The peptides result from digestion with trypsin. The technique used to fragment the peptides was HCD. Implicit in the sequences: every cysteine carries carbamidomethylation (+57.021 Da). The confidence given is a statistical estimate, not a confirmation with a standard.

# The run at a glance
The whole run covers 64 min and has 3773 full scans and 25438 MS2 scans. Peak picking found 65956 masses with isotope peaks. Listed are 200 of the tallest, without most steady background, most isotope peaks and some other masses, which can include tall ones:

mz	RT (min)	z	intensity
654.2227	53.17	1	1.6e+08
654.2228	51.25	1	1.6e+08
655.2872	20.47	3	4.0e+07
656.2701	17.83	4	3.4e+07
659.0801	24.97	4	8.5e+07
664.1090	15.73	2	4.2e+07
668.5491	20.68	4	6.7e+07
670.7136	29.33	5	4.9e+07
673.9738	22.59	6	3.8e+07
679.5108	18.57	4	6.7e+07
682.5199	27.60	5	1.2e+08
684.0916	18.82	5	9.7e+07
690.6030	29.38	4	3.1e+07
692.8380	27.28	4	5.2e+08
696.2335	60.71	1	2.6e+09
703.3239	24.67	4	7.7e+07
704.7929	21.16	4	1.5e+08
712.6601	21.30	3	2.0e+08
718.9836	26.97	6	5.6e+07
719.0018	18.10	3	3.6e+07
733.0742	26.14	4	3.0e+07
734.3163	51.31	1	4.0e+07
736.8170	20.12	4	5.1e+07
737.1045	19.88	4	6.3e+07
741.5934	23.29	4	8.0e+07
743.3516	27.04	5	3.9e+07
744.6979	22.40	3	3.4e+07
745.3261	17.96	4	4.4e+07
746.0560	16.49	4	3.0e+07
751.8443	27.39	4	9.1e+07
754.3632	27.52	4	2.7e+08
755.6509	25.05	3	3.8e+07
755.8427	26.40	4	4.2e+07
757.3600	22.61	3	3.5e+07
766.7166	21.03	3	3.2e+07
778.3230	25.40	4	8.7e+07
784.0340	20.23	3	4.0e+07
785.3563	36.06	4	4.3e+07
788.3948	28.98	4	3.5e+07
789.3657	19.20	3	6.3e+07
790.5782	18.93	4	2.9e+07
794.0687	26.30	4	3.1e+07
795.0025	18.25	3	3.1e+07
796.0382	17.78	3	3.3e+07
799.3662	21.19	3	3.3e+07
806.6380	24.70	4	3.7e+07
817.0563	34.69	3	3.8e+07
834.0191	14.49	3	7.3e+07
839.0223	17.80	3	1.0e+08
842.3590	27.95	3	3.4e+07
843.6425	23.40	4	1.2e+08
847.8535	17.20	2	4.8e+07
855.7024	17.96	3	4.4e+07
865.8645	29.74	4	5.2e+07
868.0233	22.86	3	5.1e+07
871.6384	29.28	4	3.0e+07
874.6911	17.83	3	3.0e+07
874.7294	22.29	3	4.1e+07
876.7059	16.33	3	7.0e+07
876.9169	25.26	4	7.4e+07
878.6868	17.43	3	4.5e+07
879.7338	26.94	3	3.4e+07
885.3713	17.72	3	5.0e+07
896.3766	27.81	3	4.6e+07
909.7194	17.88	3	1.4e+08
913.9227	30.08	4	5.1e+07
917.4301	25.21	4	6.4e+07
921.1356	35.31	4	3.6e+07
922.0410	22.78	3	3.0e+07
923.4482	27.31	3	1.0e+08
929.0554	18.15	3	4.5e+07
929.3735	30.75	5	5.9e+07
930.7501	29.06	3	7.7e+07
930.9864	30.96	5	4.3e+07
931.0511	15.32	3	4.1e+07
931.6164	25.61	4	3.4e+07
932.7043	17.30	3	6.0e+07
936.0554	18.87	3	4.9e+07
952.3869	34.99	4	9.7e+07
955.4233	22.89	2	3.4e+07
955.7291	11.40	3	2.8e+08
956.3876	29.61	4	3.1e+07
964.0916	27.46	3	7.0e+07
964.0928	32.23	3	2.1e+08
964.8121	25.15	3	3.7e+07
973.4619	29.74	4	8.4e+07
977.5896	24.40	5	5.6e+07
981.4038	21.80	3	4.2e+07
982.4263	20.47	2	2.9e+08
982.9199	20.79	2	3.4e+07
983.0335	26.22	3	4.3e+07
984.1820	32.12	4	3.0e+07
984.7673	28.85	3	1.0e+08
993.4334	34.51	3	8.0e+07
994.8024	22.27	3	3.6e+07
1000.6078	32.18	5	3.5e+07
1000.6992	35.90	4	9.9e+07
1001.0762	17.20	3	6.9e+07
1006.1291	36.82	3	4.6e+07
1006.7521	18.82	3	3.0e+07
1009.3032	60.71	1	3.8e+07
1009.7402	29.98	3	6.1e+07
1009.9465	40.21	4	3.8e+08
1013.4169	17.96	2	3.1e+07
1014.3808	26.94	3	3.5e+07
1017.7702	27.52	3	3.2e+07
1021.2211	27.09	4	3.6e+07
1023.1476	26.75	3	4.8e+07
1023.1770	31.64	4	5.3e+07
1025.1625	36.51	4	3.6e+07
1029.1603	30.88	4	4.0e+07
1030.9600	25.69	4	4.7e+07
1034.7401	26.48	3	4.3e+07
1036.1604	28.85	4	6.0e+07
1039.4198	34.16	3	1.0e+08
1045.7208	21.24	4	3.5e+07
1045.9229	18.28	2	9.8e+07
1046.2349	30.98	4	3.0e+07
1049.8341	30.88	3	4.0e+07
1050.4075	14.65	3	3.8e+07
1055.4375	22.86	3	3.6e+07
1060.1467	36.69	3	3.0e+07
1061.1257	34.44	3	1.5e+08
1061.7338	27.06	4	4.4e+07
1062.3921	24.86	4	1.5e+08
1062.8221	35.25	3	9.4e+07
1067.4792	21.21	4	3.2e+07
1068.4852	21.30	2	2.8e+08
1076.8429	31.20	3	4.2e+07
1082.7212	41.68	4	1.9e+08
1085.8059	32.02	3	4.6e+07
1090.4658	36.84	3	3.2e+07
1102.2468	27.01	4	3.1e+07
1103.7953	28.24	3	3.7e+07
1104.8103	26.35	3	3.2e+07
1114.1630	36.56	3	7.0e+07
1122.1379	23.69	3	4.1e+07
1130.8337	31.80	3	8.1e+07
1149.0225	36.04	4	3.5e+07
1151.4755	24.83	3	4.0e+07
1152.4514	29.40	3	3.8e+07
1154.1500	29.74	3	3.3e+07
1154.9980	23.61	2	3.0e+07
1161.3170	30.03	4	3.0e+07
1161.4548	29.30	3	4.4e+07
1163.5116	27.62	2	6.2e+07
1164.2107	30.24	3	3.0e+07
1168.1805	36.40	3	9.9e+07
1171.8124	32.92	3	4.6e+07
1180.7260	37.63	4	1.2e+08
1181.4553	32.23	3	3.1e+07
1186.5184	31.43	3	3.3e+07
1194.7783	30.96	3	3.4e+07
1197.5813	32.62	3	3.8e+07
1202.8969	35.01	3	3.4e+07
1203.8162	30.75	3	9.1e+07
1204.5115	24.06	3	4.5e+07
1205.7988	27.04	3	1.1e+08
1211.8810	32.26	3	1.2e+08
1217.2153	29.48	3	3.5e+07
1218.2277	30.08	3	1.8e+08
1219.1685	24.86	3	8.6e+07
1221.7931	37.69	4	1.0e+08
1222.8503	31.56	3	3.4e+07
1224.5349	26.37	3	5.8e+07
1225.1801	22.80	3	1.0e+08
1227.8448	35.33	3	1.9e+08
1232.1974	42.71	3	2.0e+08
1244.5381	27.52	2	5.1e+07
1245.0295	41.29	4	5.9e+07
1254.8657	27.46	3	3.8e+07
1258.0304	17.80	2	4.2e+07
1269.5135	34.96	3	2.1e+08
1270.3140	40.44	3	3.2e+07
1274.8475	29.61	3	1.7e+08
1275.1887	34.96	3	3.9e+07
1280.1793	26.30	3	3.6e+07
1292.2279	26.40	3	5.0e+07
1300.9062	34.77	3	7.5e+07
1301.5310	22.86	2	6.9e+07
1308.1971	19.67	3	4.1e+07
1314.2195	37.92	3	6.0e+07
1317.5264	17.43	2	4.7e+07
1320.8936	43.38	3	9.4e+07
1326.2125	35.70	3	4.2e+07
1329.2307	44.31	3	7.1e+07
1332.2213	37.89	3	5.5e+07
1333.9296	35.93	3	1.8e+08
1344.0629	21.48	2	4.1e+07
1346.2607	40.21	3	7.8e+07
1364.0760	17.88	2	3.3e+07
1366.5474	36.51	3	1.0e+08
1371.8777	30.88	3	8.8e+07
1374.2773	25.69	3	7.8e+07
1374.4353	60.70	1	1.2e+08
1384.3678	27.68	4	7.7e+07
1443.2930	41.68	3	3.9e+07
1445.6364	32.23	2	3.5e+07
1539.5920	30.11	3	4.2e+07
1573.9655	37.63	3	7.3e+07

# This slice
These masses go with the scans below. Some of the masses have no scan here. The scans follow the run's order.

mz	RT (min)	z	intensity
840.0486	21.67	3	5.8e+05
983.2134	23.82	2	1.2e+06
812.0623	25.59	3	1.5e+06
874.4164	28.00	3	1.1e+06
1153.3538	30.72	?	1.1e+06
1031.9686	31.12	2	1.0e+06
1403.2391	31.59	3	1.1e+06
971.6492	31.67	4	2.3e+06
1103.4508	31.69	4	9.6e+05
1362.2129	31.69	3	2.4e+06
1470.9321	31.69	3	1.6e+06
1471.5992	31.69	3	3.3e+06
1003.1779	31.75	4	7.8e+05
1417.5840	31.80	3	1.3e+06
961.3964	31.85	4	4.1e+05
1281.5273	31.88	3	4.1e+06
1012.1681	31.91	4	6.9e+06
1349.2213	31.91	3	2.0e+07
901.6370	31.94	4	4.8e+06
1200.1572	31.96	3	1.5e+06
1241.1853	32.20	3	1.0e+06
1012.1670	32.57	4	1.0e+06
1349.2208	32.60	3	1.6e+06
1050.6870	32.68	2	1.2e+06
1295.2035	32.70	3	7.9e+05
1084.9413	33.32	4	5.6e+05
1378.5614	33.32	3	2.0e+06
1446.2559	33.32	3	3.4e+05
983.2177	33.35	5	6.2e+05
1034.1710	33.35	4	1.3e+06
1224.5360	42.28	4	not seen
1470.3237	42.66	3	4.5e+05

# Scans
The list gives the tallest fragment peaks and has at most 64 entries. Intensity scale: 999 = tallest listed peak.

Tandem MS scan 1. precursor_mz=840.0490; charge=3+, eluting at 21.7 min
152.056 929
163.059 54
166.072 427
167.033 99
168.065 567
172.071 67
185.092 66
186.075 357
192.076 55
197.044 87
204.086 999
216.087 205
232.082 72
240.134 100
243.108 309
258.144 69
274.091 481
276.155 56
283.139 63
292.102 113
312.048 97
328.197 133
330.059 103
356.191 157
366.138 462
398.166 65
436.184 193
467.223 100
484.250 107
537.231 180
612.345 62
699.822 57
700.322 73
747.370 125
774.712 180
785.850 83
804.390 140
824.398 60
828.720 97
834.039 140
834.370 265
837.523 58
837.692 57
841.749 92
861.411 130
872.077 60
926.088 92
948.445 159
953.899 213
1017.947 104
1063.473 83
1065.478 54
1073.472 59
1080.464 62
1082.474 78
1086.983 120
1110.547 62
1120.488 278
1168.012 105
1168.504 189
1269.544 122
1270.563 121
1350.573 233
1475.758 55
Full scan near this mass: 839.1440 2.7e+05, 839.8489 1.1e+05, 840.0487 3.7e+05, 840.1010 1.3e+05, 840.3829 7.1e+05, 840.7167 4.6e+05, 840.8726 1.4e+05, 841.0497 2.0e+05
Peptide: AGNLQKPGQDTCQGDSGGPLTCEK
Estimated probability: 99%
Peak annotations:
y2	276.155
y3	436.184
y4	537.231
y6	747.370
y7	804.390
y8	861.411
y9	948.445
y10	1063.473
y11	1120.488
y18(2+)	953.899
y19(2+)	1017.947
b3	243.108
b4	356.191
b5	484.250
b6	612.345
b11	1110.547
b13(2+)	699.822
b15(2+)	785.850
y2-H2O	258.144
y20-NH3(2+)	1073.472
b5-NH3	467.223
a4	328.197
parent-H2O(3+)	834.039
parent-NH3(3+)	834.370
int PGQ	283.139
int PGQD	398.166
b13(2+) iso1	700.322

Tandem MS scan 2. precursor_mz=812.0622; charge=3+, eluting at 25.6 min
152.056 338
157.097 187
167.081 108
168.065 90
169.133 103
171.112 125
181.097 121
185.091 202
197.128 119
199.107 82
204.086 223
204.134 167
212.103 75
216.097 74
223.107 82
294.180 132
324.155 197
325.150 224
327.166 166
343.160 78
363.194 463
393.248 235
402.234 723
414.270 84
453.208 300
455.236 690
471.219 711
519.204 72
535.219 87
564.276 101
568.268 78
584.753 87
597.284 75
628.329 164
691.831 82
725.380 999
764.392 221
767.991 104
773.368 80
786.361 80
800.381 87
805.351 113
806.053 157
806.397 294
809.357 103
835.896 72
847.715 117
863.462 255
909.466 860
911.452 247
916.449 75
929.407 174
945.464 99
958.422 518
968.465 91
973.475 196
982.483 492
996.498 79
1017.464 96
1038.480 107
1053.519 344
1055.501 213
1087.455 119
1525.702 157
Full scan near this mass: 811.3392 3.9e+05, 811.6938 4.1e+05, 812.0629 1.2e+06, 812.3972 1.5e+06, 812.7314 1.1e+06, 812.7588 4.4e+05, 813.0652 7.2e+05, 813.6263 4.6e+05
Peptide: SGPTQPPVVSSTNEGSPSPPEPTGK
Estimated probability: 99%
Peak annotations:
y2	204.134
y4	402.234
y6	628.329
y7	725.380
y7(2+)	363.194
y9	909.466
y9(2+)	455.236
y10	996.498
y11	1053.519
y16(2+)	786.361
y17(2+)	835.896
y20(2+)	982.483
b4	343.160
b5	471.219
b6	568.268
b8	764.392
b9	863.462
b16	1525.702
y20-H2O(2+)	973.475
b4-H2O	325.150
b5-H2O	453.208
parent-H2O(3+)	806.053
int SP-CO	157.097
int SP-H2O	167.081
int PV-CO	169.133
int PT-CO	171.112
int PT-H2O	181.097
int SP	185.091
int PV	197.128
int PT	199.107
int TN	216.097
int PPV	294.180
int PPE	324.155
int PTQ	327.166
int PPVV	393.248

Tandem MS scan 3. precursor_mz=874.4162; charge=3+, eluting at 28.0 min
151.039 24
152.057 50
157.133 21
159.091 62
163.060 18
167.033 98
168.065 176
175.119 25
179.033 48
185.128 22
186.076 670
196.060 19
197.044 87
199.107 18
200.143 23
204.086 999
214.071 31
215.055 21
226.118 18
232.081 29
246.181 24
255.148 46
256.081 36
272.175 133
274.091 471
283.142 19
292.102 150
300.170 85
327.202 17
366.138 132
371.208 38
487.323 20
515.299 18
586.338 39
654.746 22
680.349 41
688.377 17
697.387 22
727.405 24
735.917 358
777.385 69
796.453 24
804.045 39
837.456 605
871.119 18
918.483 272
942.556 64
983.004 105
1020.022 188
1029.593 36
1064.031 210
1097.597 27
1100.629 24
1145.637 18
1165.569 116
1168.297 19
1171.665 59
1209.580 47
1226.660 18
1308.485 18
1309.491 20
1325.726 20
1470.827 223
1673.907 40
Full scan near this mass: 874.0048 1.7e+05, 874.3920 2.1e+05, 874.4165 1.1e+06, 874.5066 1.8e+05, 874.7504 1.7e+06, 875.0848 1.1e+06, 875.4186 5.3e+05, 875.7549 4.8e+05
Peptide: WLAASPTKEIQVK plus O-linked sugar of composition HexNAc2Hex1NeuAc2 (+1150.402 Da), site not determined
Estimated probability: 90%
Peak annotations:
y2	246.181
y4	487.323
y8	942.556
y9	1029.593
y9(2+)	515.299
y10	1100.629
y11	1171.665
y11(2+)	586.338
b2	300.170
b3	371.208
b10	1097.597
b8-H2O	837.456
a2	272.175
oxonium HexNAc-2H2O	168.065
oxonium HexNAc-H2O	186.076
oxonium HexNAc	204.086
oxonium NeuAc-H2O	274.091
oxonium NeuAc	292.102
oxonium HexHexNAc	366.138
Y0(2+)	735.917
Y0	1470.827
Y1	1673.907
int LA-CO	157.133
int LA	185.128
int PT	199.107
int PTK	327.202
int PTKEIQ	697.387
imm W	159.091

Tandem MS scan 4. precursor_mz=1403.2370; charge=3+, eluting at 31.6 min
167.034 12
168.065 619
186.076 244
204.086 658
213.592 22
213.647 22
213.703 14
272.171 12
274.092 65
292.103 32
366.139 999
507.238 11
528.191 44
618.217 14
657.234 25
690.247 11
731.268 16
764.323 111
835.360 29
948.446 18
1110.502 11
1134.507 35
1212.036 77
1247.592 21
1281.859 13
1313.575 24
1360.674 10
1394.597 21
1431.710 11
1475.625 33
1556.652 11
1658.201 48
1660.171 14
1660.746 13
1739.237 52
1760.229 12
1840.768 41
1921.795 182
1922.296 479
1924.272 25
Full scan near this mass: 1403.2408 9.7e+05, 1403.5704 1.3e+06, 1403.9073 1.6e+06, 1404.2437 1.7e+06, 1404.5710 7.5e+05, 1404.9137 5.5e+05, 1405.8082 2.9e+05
Peptide: GDHNDSYALLGELAPCGSTDK plus an N-glycan near 1988 Da; its composition is open
Estimated probability: 90%
Peak annotations:
y5	507.238
y7	764.323
y8	835.360
y9	948.446
y11	1134.507
y12	1247.592
y13	1360.674
y14	1431.710
b3-H2O	292.103
b18-NH3	1840.768
oxonium HexNAc-2H2O	168.065
oxonium HexNAc-H2O	186.076
oxonium HexNAc	204.086
oxonium HexHexNAc	366.139
oxonium Hex2HexNAc	528.191
Y0(2+)	1110.502
Y1(2+)	1212.036
Y2(2+)	1313.575
Y3(2+)	1394.597
Y4(2+)	1475.625
Y5(2+)	1556.652
int PCGSTD	618.217

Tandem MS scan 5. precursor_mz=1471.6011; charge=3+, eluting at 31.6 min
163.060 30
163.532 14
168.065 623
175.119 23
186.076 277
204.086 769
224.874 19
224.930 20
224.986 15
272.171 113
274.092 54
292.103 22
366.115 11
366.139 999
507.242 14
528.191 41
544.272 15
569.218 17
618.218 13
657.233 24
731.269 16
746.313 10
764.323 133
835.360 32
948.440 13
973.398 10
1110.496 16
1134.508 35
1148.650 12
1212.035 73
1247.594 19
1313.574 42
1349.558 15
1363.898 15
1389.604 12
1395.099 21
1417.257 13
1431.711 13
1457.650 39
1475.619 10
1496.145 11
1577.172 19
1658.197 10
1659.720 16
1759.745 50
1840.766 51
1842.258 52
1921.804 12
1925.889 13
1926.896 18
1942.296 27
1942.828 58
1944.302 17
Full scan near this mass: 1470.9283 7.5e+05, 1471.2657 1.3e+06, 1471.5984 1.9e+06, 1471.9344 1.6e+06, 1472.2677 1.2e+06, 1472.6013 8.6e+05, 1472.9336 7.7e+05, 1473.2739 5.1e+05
Peptide: GDHNDSYALLGELAPCGSTDK, glycosylated (about 2191 Da of glycan, composition uncertain), taking the precursor as the M+2 isotope peak
Estimated probability: 90%
Peak annotations:
y5	507.242
y7	764.323
y8	835.360
y9	948.440
y11	1134.508
y12	1247.594
y14	1431.711
b9	973.398
y7-H2O	746.313
b3-H2O	292.103
b18-NH3	1840.766
oxonium HexNAc-2H2O	168.065
oxonium HexNAc-H2O	186.076
oxonium HexNAc	204.086
oxonium HexHexNAc	366.139
oxonium Hex2HexNAc	528.191
Y0(2+)	1110.496
Y1(2+)	1212.035
Y2(2+)	1313.574
Y4(2+)	1475.619
int PCGSTD	618.218

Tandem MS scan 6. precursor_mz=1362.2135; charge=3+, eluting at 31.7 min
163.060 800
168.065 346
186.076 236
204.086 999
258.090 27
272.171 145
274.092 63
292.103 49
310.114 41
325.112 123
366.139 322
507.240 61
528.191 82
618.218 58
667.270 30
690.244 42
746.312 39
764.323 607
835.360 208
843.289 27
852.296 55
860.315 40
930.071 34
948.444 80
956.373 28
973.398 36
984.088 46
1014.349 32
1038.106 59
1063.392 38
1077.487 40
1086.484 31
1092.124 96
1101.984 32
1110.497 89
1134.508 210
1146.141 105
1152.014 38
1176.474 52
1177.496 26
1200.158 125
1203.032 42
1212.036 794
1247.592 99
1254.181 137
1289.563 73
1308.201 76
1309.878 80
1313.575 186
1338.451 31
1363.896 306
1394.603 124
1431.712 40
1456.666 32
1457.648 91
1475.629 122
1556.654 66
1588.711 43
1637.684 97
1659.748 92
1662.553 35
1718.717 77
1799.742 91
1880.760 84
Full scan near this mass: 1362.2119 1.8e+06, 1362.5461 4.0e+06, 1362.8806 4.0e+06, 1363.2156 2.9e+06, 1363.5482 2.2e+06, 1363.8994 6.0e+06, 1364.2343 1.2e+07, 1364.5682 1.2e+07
Peptide: GDHNDSYALLGELAPCGSTDK carrying about 1865 Da of N-glycan of unsettled composition
Estimated probability: 90%
Peak annotations:
y5	507.240
y6	667.270
y7	764.323
y8	835.360
y9	948.444
y10	1077.487
y11	1134.508
y12	1247.592
y14	1431.712
b3	310.114
b8	860.315
b9	973.398
b10	1086.484
b14	1456.666
y7-H2O	746.312
b3-H2O	292.103
b8-NH3	843.289
b9-NH3	956.373
oxonium HexNAc-2H2O	168.065
oxonium HexNAc-H2O	186.076
oxonium HexNAc	204.086
oxonium HexHexNAc	366.139
oxonium Hex2HexNAc	528.191
Y3(3+)	930.071
Y4(3+)	984.088
Y5(3+)	1038.106
Y0(2+)	1110.497
Y1(2+)	1212.036
Y2(2+)	1313.575
Y3(2+)	1394.603
Y4(2+)	1475.629
Y5(2+)	1556.654
int PC	258.090
int PCGSTD	618.218

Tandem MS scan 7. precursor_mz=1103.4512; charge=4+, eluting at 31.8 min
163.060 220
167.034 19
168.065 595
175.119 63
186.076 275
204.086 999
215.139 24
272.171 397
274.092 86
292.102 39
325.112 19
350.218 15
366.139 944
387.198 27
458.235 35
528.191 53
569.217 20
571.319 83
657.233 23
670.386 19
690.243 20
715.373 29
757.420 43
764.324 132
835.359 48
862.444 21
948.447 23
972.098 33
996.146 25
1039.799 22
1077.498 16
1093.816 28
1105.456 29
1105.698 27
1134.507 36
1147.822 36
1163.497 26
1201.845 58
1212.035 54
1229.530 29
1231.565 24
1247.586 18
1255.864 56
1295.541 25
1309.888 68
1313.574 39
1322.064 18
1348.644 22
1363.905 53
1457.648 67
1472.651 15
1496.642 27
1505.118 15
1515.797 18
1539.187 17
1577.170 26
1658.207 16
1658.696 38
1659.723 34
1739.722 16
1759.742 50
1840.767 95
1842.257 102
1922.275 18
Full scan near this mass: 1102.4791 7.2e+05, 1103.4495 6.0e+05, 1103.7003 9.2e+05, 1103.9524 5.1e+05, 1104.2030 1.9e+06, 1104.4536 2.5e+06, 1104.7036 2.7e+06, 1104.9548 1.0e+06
Peptide: GDHNDSYALLGELAPCGSTDK, glycosylated (about 2191 Da of glycan, composition uncertain)
Estimated probability: 90%
Peak annotations:
y7	764.324
y8	835.359
y9	948.447
y10	1077.498
y11	1134.507
y12	1247.586
b3-H2O	292.102
b18-NH3	1840.767
oxonium HexNAc-2H2O	168.065
oxonium HexNAc-H2O	186.076
oxonium HexNAc	204.086
oxonium HexHexNAc	366.139
oxonium Hex2HexNAc	528.191
Y1(2+)	1212.035
Y2(2+)	1313.574

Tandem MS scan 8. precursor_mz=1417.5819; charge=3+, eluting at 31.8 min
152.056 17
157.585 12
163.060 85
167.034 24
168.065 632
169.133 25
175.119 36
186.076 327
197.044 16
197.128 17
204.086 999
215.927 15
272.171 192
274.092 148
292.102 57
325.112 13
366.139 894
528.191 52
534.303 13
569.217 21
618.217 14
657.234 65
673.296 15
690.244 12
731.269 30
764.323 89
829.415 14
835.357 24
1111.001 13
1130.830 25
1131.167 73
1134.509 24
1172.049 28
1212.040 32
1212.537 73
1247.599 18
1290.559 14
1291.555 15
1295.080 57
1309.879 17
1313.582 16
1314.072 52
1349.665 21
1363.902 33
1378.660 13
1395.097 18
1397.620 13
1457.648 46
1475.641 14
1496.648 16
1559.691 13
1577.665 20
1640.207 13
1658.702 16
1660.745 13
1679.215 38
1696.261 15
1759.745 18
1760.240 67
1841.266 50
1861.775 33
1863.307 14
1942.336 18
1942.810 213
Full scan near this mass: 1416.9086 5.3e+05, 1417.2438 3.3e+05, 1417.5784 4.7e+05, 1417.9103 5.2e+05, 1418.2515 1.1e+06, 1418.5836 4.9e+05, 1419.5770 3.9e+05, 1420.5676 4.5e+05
Peptide: GDHNDSYALLGELAPCGSTDK with an N-glycan of about 2029 Da, composition not settled, taking the precursor as the M+2 isotope peak
Estimated probability: 90%
Peak annotations:
y7	764.323
y8	835.357
y11	1134.509
y12	1247.599
b3-H2O	292.102
oxonium HexNAc-2H2O	168.065
oxonium HexNAc-H2O	186.076
oxonium HexNAc	204.086
oxonium HexHexNAc	366.139
oxonium Hex2HexNAc	528.191
Y1(2+)	1212.040
Y2(2+)	1313.582
Y4(2+)	1475.641
int PCGSTD	618.217
Y1(2+) iso1	1212.537

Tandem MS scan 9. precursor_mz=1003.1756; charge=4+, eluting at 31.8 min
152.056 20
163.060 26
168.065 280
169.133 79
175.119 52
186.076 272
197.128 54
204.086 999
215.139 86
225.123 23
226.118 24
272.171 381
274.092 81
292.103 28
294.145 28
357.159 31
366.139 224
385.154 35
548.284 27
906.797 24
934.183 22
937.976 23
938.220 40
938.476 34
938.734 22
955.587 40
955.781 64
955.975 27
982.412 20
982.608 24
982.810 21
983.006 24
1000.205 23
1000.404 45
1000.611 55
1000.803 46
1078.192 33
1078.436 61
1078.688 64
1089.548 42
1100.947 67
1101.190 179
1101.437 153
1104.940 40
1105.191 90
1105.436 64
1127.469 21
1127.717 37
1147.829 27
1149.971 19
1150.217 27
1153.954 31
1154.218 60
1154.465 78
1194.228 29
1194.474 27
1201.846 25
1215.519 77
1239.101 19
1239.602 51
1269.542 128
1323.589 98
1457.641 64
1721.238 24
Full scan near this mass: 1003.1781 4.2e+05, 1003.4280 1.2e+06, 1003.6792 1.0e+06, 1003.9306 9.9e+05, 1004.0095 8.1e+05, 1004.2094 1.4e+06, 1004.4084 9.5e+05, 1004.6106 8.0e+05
Peptide: no confident match

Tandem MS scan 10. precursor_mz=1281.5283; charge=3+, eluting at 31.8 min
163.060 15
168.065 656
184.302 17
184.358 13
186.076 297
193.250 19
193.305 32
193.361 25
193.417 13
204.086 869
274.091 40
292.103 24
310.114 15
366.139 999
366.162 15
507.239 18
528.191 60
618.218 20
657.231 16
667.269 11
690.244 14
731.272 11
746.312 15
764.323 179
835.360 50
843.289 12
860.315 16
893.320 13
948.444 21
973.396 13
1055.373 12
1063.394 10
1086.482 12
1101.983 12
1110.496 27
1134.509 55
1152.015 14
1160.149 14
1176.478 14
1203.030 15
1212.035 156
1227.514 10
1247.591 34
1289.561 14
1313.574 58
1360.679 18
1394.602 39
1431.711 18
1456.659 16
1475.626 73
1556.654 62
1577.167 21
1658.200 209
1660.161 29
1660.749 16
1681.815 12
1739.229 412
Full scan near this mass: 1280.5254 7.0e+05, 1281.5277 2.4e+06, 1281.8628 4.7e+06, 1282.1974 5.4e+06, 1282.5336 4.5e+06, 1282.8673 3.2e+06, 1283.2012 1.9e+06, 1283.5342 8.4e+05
Peptide: GDHNDSYALLGELAPCGSTDK with an N-glycan of about 1623 Da, composition not settled
Estimated probability: 90%
Peak annotations:
y5	507.239
y6	667.269
y7	764.323
y8	835.360
y9	948.444
y11	1134.509
y12	1247.591
y13	1360.679
y14	1431.711
y16	1681.815
b3	310.114
b8	860.315
b9	973.396
b10	1086.482
b14	1456.659
y7-H2O	746.312
b3-H2O	292.103
b8-NH3	843.289
oxonium HexNAc-2H2O	168.065
oxonium HexNAc-H2O	186.076
oxonium HexNAc	204.086
oxonium HexHexNAc	366.139
oxonium Hex2HexNAc	528.191
Y0(2+)	1110.496
Y1(2+)	1212.035
Y2(2+)	1313.574
Y3(2+)	1394.602
Y4(2+)	1475.626
Y5(2+)	1556.654
int PCGSTD	618.218

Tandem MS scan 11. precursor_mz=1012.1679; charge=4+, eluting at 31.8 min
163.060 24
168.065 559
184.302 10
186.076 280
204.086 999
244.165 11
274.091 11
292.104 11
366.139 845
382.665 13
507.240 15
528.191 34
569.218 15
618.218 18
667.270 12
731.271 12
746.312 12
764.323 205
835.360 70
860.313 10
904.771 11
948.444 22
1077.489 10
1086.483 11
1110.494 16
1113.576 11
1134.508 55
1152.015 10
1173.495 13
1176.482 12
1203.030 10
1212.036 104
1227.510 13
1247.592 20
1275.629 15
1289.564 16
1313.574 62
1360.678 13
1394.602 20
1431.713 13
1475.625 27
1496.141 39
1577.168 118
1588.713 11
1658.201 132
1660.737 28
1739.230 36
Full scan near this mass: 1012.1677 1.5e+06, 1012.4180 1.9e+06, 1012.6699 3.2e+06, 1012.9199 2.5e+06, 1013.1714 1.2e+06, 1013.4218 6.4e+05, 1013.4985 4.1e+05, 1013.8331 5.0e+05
Peptide: GDHNDSYALLGELAPCGSTDK, glycosylated (about 1826 Da of glycan, composition uncertain)
Estimated probability: 90%
Peak annotations:
y5	507.240
y6	667.270
y7	764.323
y7(2+)	382.665
y8	835.360
y9	948.444
y10	1077.489
y11	1134.508
y12	1247.592
y13	1360.678
y14	1431.713
b8	860.313
b10	1086.483
y7-H2O	746.312
b3-H2O	292.104
oxonium HexNAc-2H2O	168.065
oxonium HexNAc-H2O	186.076
oxonium HexNAc	204.086
oxonium HexHexNAc	366.139
oxonium Hex2HexNAc	528.191
Y0(2+)	1110.494
Y1(2+)	1212.036
Y2(2+)	1313.574
Y3(2+)	1394.602
Y4(2+)	1475.625
int PCGSTD	618.218

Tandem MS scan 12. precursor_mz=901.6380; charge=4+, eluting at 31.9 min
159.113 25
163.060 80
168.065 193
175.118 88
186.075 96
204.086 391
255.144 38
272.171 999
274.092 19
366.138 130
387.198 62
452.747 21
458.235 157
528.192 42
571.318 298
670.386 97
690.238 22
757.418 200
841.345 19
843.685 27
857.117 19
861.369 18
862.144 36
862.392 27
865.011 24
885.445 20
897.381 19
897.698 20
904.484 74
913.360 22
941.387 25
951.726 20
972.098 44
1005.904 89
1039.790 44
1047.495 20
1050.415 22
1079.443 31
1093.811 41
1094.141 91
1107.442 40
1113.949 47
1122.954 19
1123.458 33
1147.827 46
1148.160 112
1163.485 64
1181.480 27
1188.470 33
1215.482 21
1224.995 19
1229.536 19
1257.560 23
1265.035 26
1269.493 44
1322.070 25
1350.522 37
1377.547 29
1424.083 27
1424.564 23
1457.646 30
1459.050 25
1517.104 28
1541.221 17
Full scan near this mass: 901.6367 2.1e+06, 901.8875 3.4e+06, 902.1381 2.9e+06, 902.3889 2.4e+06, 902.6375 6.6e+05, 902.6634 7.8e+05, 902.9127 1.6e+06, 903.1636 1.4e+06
Peptide: HNN[Glycan:HexNAc2Hex3]DTQHIWESDSNEFSVIADPR
Estimated probability: 90%
Peak annotations:
y1	175.118
y2	272.171
y3	387.198
y4	458.235
y5	571.318
y6	670.386
y7	757.418
y8	904.484
y8(2+)	452.747
y2-NH3	255.144
oxonium HexNAc-2H2O	168.065
oxonium HexNAc-H2O	186.075
oxonium HexNAc	204.086
oxonium HexHexNAc	366.138
oxonium Hex2HexNAc	528.192
Y1(3+)	972.098
Y2(3+)	1039.790
Y3(3+)	1093.811
Y4(3+)	1147.827
Y1(2+)	1457.646
Y3(3+) iso1	1094.141
Y4(3+) iso1	1148.160

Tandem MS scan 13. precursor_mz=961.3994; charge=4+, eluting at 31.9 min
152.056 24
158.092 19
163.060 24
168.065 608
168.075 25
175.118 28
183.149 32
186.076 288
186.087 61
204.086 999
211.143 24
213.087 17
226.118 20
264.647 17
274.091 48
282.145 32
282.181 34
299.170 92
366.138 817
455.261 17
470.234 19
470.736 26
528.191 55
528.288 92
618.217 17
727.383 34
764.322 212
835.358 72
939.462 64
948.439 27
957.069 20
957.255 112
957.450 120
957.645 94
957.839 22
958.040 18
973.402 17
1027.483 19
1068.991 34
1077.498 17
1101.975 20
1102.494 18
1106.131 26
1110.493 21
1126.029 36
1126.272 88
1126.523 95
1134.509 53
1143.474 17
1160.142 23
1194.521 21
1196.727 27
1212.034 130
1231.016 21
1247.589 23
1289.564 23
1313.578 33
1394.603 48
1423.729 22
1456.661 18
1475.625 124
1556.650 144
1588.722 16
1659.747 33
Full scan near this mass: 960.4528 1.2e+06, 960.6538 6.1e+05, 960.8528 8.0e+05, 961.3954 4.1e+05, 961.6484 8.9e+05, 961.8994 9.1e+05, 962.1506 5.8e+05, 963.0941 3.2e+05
Peptide: GDHNDSYALLGELAPCGSTDK, glycosylated (about 1623 Da of glycan, composition uncertain)
Estimated probability: 90%
Peak annotations:
y7	764.322
y8	835.358
y9	948.439
y10	1077.498
y11	1134.509
y12	1247.589
b9	973.402
b14	1456.661
oxonium HexNAc-2H2O	168.065
oxonium HexNAc-H2O	186.076
oxonium HexNAc	204.086
oxonium HexHexNAc	366.138
oxonium Hex2HexNAc	528.191
Y0(2+)	1110.493
Y1(2+)	1212.034
Y2(2+)	1313.578
Y3(2+)	1394.603
Y4(2+)	1475.625
Y5(2+)	1556.650
int LAP	282.181
int PCGSTD	618.217

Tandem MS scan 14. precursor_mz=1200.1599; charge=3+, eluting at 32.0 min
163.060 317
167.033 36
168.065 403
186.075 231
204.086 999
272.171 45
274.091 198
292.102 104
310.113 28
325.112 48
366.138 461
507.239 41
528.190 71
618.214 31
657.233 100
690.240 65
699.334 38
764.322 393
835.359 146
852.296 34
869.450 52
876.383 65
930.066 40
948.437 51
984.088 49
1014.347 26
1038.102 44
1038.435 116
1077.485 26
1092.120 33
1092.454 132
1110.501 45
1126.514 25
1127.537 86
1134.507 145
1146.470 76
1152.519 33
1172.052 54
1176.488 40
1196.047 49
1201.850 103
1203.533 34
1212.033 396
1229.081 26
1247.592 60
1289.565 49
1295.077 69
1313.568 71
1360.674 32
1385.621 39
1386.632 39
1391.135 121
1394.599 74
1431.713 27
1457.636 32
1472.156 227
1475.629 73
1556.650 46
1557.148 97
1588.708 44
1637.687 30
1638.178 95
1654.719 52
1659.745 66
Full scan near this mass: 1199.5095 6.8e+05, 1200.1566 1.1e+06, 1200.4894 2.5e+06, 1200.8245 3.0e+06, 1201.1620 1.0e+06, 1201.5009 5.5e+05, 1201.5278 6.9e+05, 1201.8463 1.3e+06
Peptide: GDHNDSYALLGELAPCGSTDK with an N-glycan of about 1378 Da, composition not settled
Estimated probability: 90%
Peak annotations:
y5	507.239
y7	764.322
y8	835.359
y9	948.437
y10	1077.485
y11	1134.507
y12	1247.592
y13	1360.674
y14	1431.713
b3	310.113
b13	1385.621
b3-H2O	292.102
oxonium HexNAc-2H2O	168.065
oxonium HexNAc-H2O	186.075
oxonium HexNAc	204.086
oxonium HexHexNAc	366.138
oxonium Hex2HexNAc	528.190
Y3(3+)	930.066
Y4(3+)	984.088
Y5(3+)	1038.102
Y0(2+)	1110.501
Y1(2+)	1212.033
Y2(2+)	1313.568
Y3(2+)	1394.599
Y4(2+)	1475.629
Y5(2+)	1556.650
int PCGSTD	618.214
Y5(3+) iso1	1038.435
b13 iso1	1386.632
Y5(2+) iso1	1557.148

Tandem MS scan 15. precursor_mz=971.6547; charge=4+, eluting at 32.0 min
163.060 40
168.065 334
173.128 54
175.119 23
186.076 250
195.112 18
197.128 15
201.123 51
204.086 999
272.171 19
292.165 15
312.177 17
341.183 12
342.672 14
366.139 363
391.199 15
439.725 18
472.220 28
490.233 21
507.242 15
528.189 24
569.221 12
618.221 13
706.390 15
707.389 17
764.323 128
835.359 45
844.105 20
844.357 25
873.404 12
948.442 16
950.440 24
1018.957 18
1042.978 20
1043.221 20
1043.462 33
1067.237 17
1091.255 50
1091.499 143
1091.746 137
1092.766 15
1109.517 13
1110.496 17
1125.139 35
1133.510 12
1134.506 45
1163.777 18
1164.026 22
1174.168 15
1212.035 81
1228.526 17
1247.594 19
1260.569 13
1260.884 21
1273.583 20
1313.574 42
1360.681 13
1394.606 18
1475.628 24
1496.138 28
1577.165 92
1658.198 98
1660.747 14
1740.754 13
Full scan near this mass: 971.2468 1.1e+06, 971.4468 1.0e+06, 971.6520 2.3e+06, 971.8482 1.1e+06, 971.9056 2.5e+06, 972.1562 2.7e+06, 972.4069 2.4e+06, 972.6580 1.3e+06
Peptide: GDHN[Glycan:HexNAc5Hex4]DSYALLGELAPCGSTDK
Estimated probability: 90%
Peak annotations:
y5	507.242
y7	764.323
y8	835.359
y9	948.442
y11	1134.506
y12	1247.594
y13	1360.681
oxonium HexNAc-2H2O	168.065
oxonium HexNAc-H2O	186.076
oxonium HexNAc	204.086
oxonium HexHexNAc	366.139
oxonium Hex2HexNAc	528.189
Y0(2+)	1110.496
Y1(2+)	1212.035
Y2(2+)	1313.574
Y3(2+)	1394.606
Y4(2+)	1475.628
int PCGSTD	618.221

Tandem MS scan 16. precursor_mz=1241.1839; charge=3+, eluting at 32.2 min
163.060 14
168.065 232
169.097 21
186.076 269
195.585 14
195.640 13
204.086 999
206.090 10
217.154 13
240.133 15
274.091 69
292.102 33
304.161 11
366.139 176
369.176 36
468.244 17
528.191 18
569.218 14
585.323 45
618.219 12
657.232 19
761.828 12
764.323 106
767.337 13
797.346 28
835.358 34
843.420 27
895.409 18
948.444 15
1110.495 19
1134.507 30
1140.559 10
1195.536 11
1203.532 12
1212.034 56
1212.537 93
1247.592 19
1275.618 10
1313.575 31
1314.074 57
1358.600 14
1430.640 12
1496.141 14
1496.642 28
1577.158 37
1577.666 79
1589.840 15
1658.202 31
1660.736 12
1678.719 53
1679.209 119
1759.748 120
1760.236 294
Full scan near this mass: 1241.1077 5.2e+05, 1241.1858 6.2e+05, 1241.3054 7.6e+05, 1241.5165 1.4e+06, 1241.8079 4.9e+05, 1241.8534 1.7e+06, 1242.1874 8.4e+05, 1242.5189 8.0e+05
Peptide: GDHNDSYALLGELAPCGSTDK plus an N-glycan near 1502 Da; its composition is open
Estimated probability: 90%
Peak annotations:
y7	764.323
y8	835.358
y9	948.444
y11	1134.507
y12	1247.592
b3-H2O	292.102
oxonium HexNAc-2H2O	168.065
oxonium HexNAc-H2O	186.076
oxonium HexNAc	204.086
oxonium HexHexNAc	366.139
oxonium Hex2HexNAc	528.191
Y0(2+)	1110.495
Y1(2+)	1212.034
Y2(2+)	1313.575
int AP	169.097
int PCGSTD	618.219
Y1(2+) iso1	1212.537
Y2(2+) iso1	1314.074

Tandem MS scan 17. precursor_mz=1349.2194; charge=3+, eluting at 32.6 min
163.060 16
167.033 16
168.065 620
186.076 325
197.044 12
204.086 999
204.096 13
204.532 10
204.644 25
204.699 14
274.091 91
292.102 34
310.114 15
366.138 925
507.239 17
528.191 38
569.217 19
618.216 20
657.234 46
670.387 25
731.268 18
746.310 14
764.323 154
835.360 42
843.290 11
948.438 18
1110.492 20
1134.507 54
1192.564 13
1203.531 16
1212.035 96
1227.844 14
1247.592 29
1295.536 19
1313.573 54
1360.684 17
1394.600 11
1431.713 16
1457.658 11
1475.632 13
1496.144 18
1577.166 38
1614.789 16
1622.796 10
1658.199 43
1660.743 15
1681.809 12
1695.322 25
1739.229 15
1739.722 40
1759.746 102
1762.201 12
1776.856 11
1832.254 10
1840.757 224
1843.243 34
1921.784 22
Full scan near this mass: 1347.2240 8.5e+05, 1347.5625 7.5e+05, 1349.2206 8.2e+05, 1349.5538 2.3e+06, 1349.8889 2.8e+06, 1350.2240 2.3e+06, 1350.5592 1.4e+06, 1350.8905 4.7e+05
Peptide: GDHNDSYALLGELAPCGSTDK carrying about 1826 Da of N-glycan of unsettled composition
Estimated probability: 90%
Peak annotations:
y5	507.239
y7	764.323
y8	835.360
y9	948.438
y11	1134.507
y12	1247.592
y13	1360.684
y14	1431.713
y16	1681.809
b3	310.114
y7-H2O	746.310
b3-H2O	292.102
b8-NH3	843.290
oxonium HexNAc-2H2O	168.065
oxonium HexNAc-H2O	186.076
oxonium HexNAc	204.086
oxonium HexHexNAc	366.138
oxonium Hex2HexNAc	528.191
Y0(2+)	1110.492
Y1(2+)	1212.035
Y2(2+)	1313.573
Y3(2+)	1394.600
Y4(2+)	1475.632
int PCGSTD	618.216

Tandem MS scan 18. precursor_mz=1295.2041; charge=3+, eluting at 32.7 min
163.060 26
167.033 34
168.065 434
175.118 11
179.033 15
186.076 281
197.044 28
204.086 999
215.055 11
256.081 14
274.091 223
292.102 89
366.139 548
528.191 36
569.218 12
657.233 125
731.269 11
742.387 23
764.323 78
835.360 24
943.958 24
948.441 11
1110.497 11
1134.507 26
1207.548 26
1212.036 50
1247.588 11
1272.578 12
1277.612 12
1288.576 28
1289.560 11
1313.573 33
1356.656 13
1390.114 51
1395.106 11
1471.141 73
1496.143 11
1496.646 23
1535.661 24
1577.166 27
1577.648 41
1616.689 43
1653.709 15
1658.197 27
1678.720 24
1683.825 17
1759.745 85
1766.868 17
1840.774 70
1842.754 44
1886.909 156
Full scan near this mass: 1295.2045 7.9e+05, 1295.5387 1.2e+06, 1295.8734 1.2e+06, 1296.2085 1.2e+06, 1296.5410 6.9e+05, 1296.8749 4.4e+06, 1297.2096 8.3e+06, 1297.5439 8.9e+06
Peptide: GDHNDSYALLGELAPCGSTDK with an N-glycan of about 1664 Da, composition not settled
Estimated probability: 90%
Peak annotations:
y7	764.323
y8	835.360
y9	948.441
y11	1134.507
y12	1247.588
b3-H2O	292.102
b18-NH3	1840.774
oxonium HexNAc-2H2O	168.065
oxonium HexNAc-H2O	186.076
oxonium HexNAc	204.086
oxonium HexHexNAc	366.139
oxonium Hex2HexNAc	528.191
Y0(2+)	1110.497
Y1(2+)	1212.036
Y2(2+)	1313.573

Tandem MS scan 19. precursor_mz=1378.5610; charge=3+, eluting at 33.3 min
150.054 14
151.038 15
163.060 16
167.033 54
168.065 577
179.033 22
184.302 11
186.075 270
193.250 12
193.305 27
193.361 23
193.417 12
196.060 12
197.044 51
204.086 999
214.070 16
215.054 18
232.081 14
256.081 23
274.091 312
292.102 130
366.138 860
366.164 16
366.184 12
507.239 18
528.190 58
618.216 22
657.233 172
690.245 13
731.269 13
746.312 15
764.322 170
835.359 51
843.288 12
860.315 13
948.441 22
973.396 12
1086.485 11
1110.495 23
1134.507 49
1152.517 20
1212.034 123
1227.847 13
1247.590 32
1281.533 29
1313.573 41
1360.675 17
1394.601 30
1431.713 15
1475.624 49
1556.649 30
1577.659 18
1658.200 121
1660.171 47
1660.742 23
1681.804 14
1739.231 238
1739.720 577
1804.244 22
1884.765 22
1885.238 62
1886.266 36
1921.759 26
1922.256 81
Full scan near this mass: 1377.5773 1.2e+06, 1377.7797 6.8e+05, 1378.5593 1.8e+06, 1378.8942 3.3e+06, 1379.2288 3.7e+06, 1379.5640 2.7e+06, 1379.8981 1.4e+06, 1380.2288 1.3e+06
Peptide: GDHN[Glycan:HexNAc4Hex5NeuAc1]DSYALLGELAPCGSTDK
Estimated probability: 90%
Peak annotations:
y5	507.239
y7	764.322
y8	835.359
y9	948.441
y11	1134.507
y12	1247.590
y13	1360.675
y14	1431.713
y16	1681.804
b8	860.315
b9	973.396
b10	1086.485
y7-H2O	746.312
b8-NH3	843.288
oxonium HexNAc-2H2O	168.065
oxonium HexNAc-H2O	186.075
oxonium HexNAc	204.086
oxonium NeuAc-H2O	274.091
oxonium NeuAc	292.102
oxonium HexHexNAc	366.138
oxonium Hex2HexNAc	528.190
oxonium HexHexNAcNeuAc	657.233
Y0(2+)	1110.495
Y1(2+)	1212.034
Y2(2+)	1313.573
Y3(2+)	1394.601
Y4(2+)	1475.624
Y5(2+)	1556.649
int PCGSTD	618.216

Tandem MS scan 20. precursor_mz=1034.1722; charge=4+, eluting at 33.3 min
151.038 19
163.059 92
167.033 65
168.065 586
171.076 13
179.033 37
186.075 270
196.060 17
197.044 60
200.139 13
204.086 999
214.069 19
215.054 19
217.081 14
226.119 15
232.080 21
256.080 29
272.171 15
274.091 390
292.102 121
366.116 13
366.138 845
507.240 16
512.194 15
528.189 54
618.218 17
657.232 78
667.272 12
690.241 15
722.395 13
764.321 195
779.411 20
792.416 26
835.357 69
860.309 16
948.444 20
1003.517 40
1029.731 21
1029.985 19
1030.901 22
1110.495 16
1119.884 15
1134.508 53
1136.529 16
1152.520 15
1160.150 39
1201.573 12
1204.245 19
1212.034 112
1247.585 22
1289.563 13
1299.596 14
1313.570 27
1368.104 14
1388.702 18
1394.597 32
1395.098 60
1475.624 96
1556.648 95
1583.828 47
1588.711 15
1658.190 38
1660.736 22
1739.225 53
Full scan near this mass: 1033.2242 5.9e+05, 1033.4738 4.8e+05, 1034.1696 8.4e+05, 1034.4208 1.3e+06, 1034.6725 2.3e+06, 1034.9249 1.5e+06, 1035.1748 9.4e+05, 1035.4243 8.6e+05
Peptide: GDHNDSYALLGELAPCGSTDK plus an N-glycan near 1914 Da; its composition is open
Estimated probability: 90%
Peak annotations:
y5	507.240
y6	667.272
y7	764.321
y8	835.357
y9	948.444
y11	1134.508
y12	1247.585
b8	860.309
oxonium HexNAc-2H2O	168.065
oxonium HexNAc-H2O	186.075
oxonium HexNAc	204.086
oxonium NeuAc-H2O	274.091
oxonium NeuAc	292.102
oxonium HexHexNAc	366.138
oxonium Hex2HexNAc	528.189
oxonium HexHexNAcNeuAc	657.232
Y0(2+)	1110.495
Y1(2+)	1212.034
Y2(2+)	1313.570
Y3(2+)	1394.597
Y4(2+)	1475.624
Y5(2+)	1556.648
int TD	217.081
int PCGSTD	618.218
Y3(2+) iso1	1395.098

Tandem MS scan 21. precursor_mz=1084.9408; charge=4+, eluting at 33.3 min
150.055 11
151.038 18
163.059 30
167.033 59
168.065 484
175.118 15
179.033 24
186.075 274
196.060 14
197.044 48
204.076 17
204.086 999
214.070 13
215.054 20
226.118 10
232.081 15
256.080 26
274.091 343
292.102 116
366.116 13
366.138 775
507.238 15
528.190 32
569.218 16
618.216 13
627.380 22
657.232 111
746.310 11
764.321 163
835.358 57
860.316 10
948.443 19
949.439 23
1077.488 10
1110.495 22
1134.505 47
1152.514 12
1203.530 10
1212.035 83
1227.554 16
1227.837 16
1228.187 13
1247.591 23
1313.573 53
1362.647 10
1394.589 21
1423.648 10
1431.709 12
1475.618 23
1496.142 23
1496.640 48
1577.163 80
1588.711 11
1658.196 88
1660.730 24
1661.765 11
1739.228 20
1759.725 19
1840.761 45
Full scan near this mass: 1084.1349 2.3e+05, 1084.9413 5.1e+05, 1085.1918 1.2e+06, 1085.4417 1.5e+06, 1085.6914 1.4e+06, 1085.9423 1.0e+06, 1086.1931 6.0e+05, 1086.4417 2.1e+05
Peptide: GDHN[Glycan:HexNAc5Hex5NeuAc1]DSYALLGELAPCGSTDK
Estimated probability: 90%
Peak annotations:
y5	507.238
y7	764.321
y8	835.358
y9	948.443
y10	1077.488
y11	1134.505
y12	1247.591
y14	1431.709
b8	860.316
y7-H2O	746.310
b18-NH3	1840.761
oxonium HexNAc-2H2O	168.065
oxonium HexNAc-H2O	186.075
oxonium HexNAc	204.086
oxonium NeuAc-H2O	274.091
oxonium NeuAc	292.102
oxonium HexHexNAc	366.138
oxonium Hex2HexNAc	528.190
oxonium HexHexNAcNeuAc	657.232
Y0(2+)	1110.495
Y1(2+)	1212.035
Y2(2+)	1313.573
Y3(2+)	1394.589
Y4(2+)	1475.618
int PCGSTD	618.216

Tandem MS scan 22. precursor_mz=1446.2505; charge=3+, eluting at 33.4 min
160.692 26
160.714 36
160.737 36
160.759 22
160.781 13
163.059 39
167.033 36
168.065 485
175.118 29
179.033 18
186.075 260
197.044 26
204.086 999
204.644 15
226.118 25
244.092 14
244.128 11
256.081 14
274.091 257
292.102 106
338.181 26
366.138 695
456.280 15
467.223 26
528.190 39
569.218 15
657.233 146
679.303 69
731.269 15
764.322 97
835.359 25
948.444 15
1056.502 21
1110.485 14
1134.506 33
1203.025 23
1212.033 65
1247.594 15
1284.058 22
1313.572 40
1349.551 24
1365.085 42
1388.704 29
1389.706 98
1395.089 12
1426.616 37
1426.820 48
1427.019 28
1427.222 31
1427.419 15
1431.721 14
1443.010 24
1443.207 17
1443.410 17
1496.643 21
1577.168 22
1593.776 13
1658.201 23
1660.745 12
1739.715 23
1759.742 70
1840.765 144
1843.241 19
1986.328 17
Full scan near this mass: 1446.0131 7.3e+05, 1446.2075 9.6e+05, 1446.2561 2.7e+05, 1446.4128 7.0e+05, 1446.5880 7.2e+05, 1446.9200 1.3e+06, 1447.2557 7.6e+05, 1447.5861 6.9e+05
Peptide: GDHN[Glycan:HexNAc5Hex5NeuAc1]DSYALLGELAPCGSTDK
Estimated probability: 90%
Peak annotations:
y7	764.322
y8	835.359
y9	948.444
y11	1134.506
y12	1247.594
y14	1431.721
y2-H2O	244.128
b18-NH3	1840.765
oxonium HexNAc-2H2O	168.065
oxonium HexNAc-H2O	186.075
oxonium HexNAc	204.086
oxonium NeuAc-H2O	274.091
oxonium NeuAc	292.102
oxonium HexHexNAc	366.138
oxonium Hex2HexNAc	528.190
oxonium HexHexNAcNeuAc	657.233
Y0(2+)	1110.485
Y1(2+)	1212.033
Y2(2+)	1313.572

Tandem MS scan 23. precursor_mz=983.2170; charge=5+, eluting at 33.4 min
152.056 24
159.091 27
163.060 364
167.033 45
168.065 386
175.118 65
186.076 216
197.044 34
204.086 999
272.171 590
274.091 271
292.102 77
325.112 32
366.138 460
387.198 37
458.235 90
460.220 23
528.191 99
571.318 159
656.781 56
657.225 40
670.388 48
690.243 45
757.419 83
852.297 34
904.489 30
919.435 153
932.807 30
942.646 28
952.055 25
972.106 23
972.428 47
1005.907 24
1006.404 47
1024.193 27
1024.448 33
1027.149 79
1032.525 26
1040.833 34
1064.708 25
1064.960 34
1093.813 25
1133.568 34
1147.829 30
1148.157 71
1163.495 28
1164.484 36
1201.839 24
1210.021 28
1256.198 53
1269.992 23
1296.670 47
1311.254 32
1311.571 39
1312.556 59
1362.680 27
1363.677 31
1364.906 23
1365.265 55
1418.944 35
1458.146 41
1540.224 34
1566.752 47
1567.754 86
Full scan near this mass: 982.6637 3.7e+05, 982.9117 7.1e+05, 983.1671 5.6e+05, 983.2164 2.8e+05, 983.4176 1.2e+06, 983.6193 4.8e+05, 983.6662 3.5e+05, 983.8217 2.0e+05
Peptide: HNN[Glycan:HexNAc7Hex3NeuAc1]DTQHIWESDSNEFSVIADPR at M+2
Estimated probability: 90%
Peak annotations:
y1	175.118
y2	272.171
y3	387.198
y4	458.235
y5	571.318
y6	670.388
y7	757.419
y8	904.489
oxonium HexNAc-2H2O	168.065
oxonium HexNAc-H2O	186.076
oxonium HexNAc	204.086
oxonium NeuAc-H2O	274.091
oxonium NeuAc	292.102
oxonium HexHexNAc	366.138
oxonium Hex2HexNAc	528.191
Y1(3+)	972.106
Y3(3+)	1093.813
Y4(3+)	1147.829
Y5(3+)	1201.839
imm W	159.091
Y4(3+) iso1	1148.157

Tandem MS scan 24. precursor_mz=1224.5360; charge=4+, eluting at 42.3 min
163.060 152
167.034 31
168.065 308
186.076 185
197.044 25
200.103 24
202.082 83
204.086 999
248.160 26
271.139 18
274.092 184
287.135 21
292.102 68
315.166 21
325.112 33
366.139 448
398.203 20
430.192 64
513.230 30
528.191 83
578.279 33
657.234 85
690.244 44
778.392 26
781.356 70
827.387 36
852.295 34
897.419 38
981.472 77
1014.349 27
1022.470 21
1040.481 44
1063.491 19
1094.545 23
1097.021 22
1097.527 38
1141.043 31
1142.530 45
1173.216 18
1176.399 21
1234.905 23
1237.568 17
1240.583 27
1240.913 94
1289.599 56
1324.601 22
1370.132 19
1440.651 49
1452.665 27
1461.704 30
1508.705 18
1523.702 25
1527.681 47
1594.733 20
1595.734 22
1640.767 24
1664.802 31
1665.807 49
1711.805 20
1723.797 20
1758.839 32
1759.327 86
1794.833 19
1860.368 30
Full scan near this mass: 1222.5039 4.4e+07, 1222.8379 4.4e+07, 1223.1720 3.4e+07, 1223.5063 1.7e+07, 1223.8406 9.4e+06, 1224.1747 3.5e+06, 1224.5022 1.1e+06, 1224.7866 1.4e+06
Peptide: no peptide assigned

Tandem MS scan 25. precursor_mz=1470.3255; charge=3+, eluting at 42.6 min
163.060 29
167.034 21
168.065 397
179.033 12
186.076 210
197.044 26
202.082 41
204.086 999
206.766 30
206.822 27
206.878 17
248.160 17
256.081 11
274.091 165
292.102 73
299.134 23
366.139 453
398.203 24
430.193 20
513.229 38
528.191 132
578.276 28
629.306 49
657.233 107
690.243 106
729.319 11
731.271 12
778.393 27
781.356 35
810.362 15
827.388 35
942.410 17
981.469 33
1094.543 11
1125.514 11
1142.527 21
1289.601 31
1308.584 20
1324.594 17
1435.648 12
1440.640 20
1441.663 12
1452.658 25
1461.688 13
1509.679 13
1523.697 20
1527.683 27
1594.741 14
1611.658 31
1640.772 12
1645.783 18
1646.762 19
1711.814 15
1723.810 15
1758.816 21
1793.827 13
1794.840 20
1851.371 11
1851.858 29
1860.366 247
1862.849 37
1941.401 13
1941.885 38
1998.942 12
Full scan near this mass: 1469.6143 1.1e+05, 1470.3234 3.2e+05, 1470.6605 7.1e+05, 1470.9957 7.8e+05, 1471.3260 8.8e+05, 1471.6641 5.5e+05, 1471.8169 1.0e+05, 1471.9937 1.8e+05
Peptide: SNLDPSNVDSLFYAAQASQALSGCEISISNETK, glycosylated (about 892 Da of glycan, composition uncertain)
Estimated probability: 90%
Peak annotations:
y2	248.160
y5	578.276
y7	778.393
y12	1324.594
y16	1723.810
y17	1794.840
b2	202.082
b4	430.193
b8	827.388
b9	942.410
b11	1142.527
b12	1289.601
b13	1452.658
b14	1523.697
b15	1594.741
b17	1793.827
b8-NH3	810.362
b11-NH3	1125.514
b13-NH3	1435.648
b18-H2O	1862.849
oxonium HexNAc-2H2O	168.065
oxonium HexNAc-H2O	186.076
oxonium HexNAc	204.086
oxonium HexHexNAc	366.139
oxonium Hex2HexNAc	528.191
Y0(2+)	1758.816
Y1(2+)	1860.366
int PSN	299.134
int PSNV	398.203
int PSNVD	513.229

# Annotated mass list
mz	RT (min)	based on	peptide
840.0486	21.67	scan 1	AGNLQKPGQDTCQGDSGGPLTCEK
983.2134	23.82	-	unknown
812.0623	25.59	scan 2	SGPTQPPVVSSTNEGSPSPPEPTGK
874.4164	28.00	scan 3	WLAASPTKEIQVK + O-linked sugar of composition HexNAc2Hex1NeuAc2 (+1150.402 Da) (site open)
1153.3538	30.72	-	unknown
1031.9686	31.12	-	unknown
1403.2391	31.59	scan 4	GDHNDSYALLGELAPCGSTDK, glycosylated (about 1988 Da of glycan, composition uncertain)
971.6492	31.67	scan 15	GDHN[Glycan:HexNAc5Hex4]DSYALLGELAPCGSTDK
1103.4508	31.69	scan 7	GDHNDSYALLGELAPCGSTDK, glycosylated (about 2191 Da of glycan, composition uncertain)
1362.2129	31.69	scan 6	GDHNDSYALLGELAPCGSTDK carrying about 1865 Da of N-glycan of unsettled composition
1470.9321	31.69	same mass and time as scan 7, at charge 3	GDHNDSYALLGELAPCGSTDK, glycosylated (about 2191 Da of glycan, composition uncertain)
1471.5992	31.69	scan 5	GDHNDSYALLGELAPCGSTDK plus an N-glycan near 2191 Da; its composition is open, taking the precursor as the M+2 isotope peak
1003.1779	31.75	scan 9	unknown
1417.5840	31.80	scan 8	GDHNDSYALLGELAPCGSTDK, glycosylated (about 2029 Da of glycan, composition uncertain), taking the precursor as the M+2 isotope peak
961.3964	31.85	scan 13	GDHNDSYALLGELAPCGSTDK plus an N-glycan near 1623 Da; its composition is open
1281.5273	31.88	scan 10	GDHNDSYALLGELAPCGSTDK plus an N-glycan near 1623 Da; its composition is open
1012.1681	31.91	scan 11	GDHNDSYALLGELAPCGSTDK, glycosylated (about 1826 Da of glycan, composition uncertain)
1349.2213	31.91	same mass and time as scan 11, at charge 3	GDHNDSYALLGELAPCGSTDK plus an N-glycan near 1826 Da; its composition is open
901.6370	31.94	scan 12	HNN[Glycan:HexNAc2Hex3]DTQHIWESDSNEFSVIADPR
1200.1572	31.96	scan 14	GDHNDSYALLGELAPCGSTDK with an N-glycan of about 1378 Da, composition not settled
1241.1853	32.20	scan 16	GDHNDSYALLGELAPCGSTDK plus an N-glycan near 1502 Da; its composition is open
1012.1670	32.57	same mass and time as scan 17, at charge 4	GDHNDSYALLGELAPCGSTDK plus an N-glycan near 1826 Da; its composition is open
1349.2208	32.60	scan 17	GDHNDSYALLGELAPCGSTDK, glycosylated (about 1826 Da of glycan, composition uncertain)
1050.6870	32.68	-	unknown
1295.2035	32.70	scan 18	GDHNDSYALLGELAPCGSTDK plus an N-glycan near 1664 Da; its composition is open
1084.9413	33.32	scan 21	GDHN[Glycan:HexNAc5Hex5NeuAc1]DSYALLGELAPCGSTDK
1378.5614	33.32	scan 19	GDHN[Glycan:HexNAc4Hex5NeuAc1]DSYALLGELAPCGSTDK
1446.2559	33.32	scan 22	GDHN[Glycan:HexNAc5Hex5NeuAc1]DSYALLGELAPCGSTDK
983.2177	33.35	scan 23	HNN[Glycan:HexNAc7Hex3NeuAc1]DTQHIWESDSNEFSVIADPR at M+2
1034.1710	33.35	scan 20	GDHNDSYALLGELAPCGSTDK plus an N-glycan near 1914 Da; its composition is open
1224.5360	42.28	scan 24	unknown
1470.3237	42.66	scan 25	SNLDPSNVDSLFYAAQASQALSGCEISISNETK carrying about 892 Da of N-glycan of unsettled composition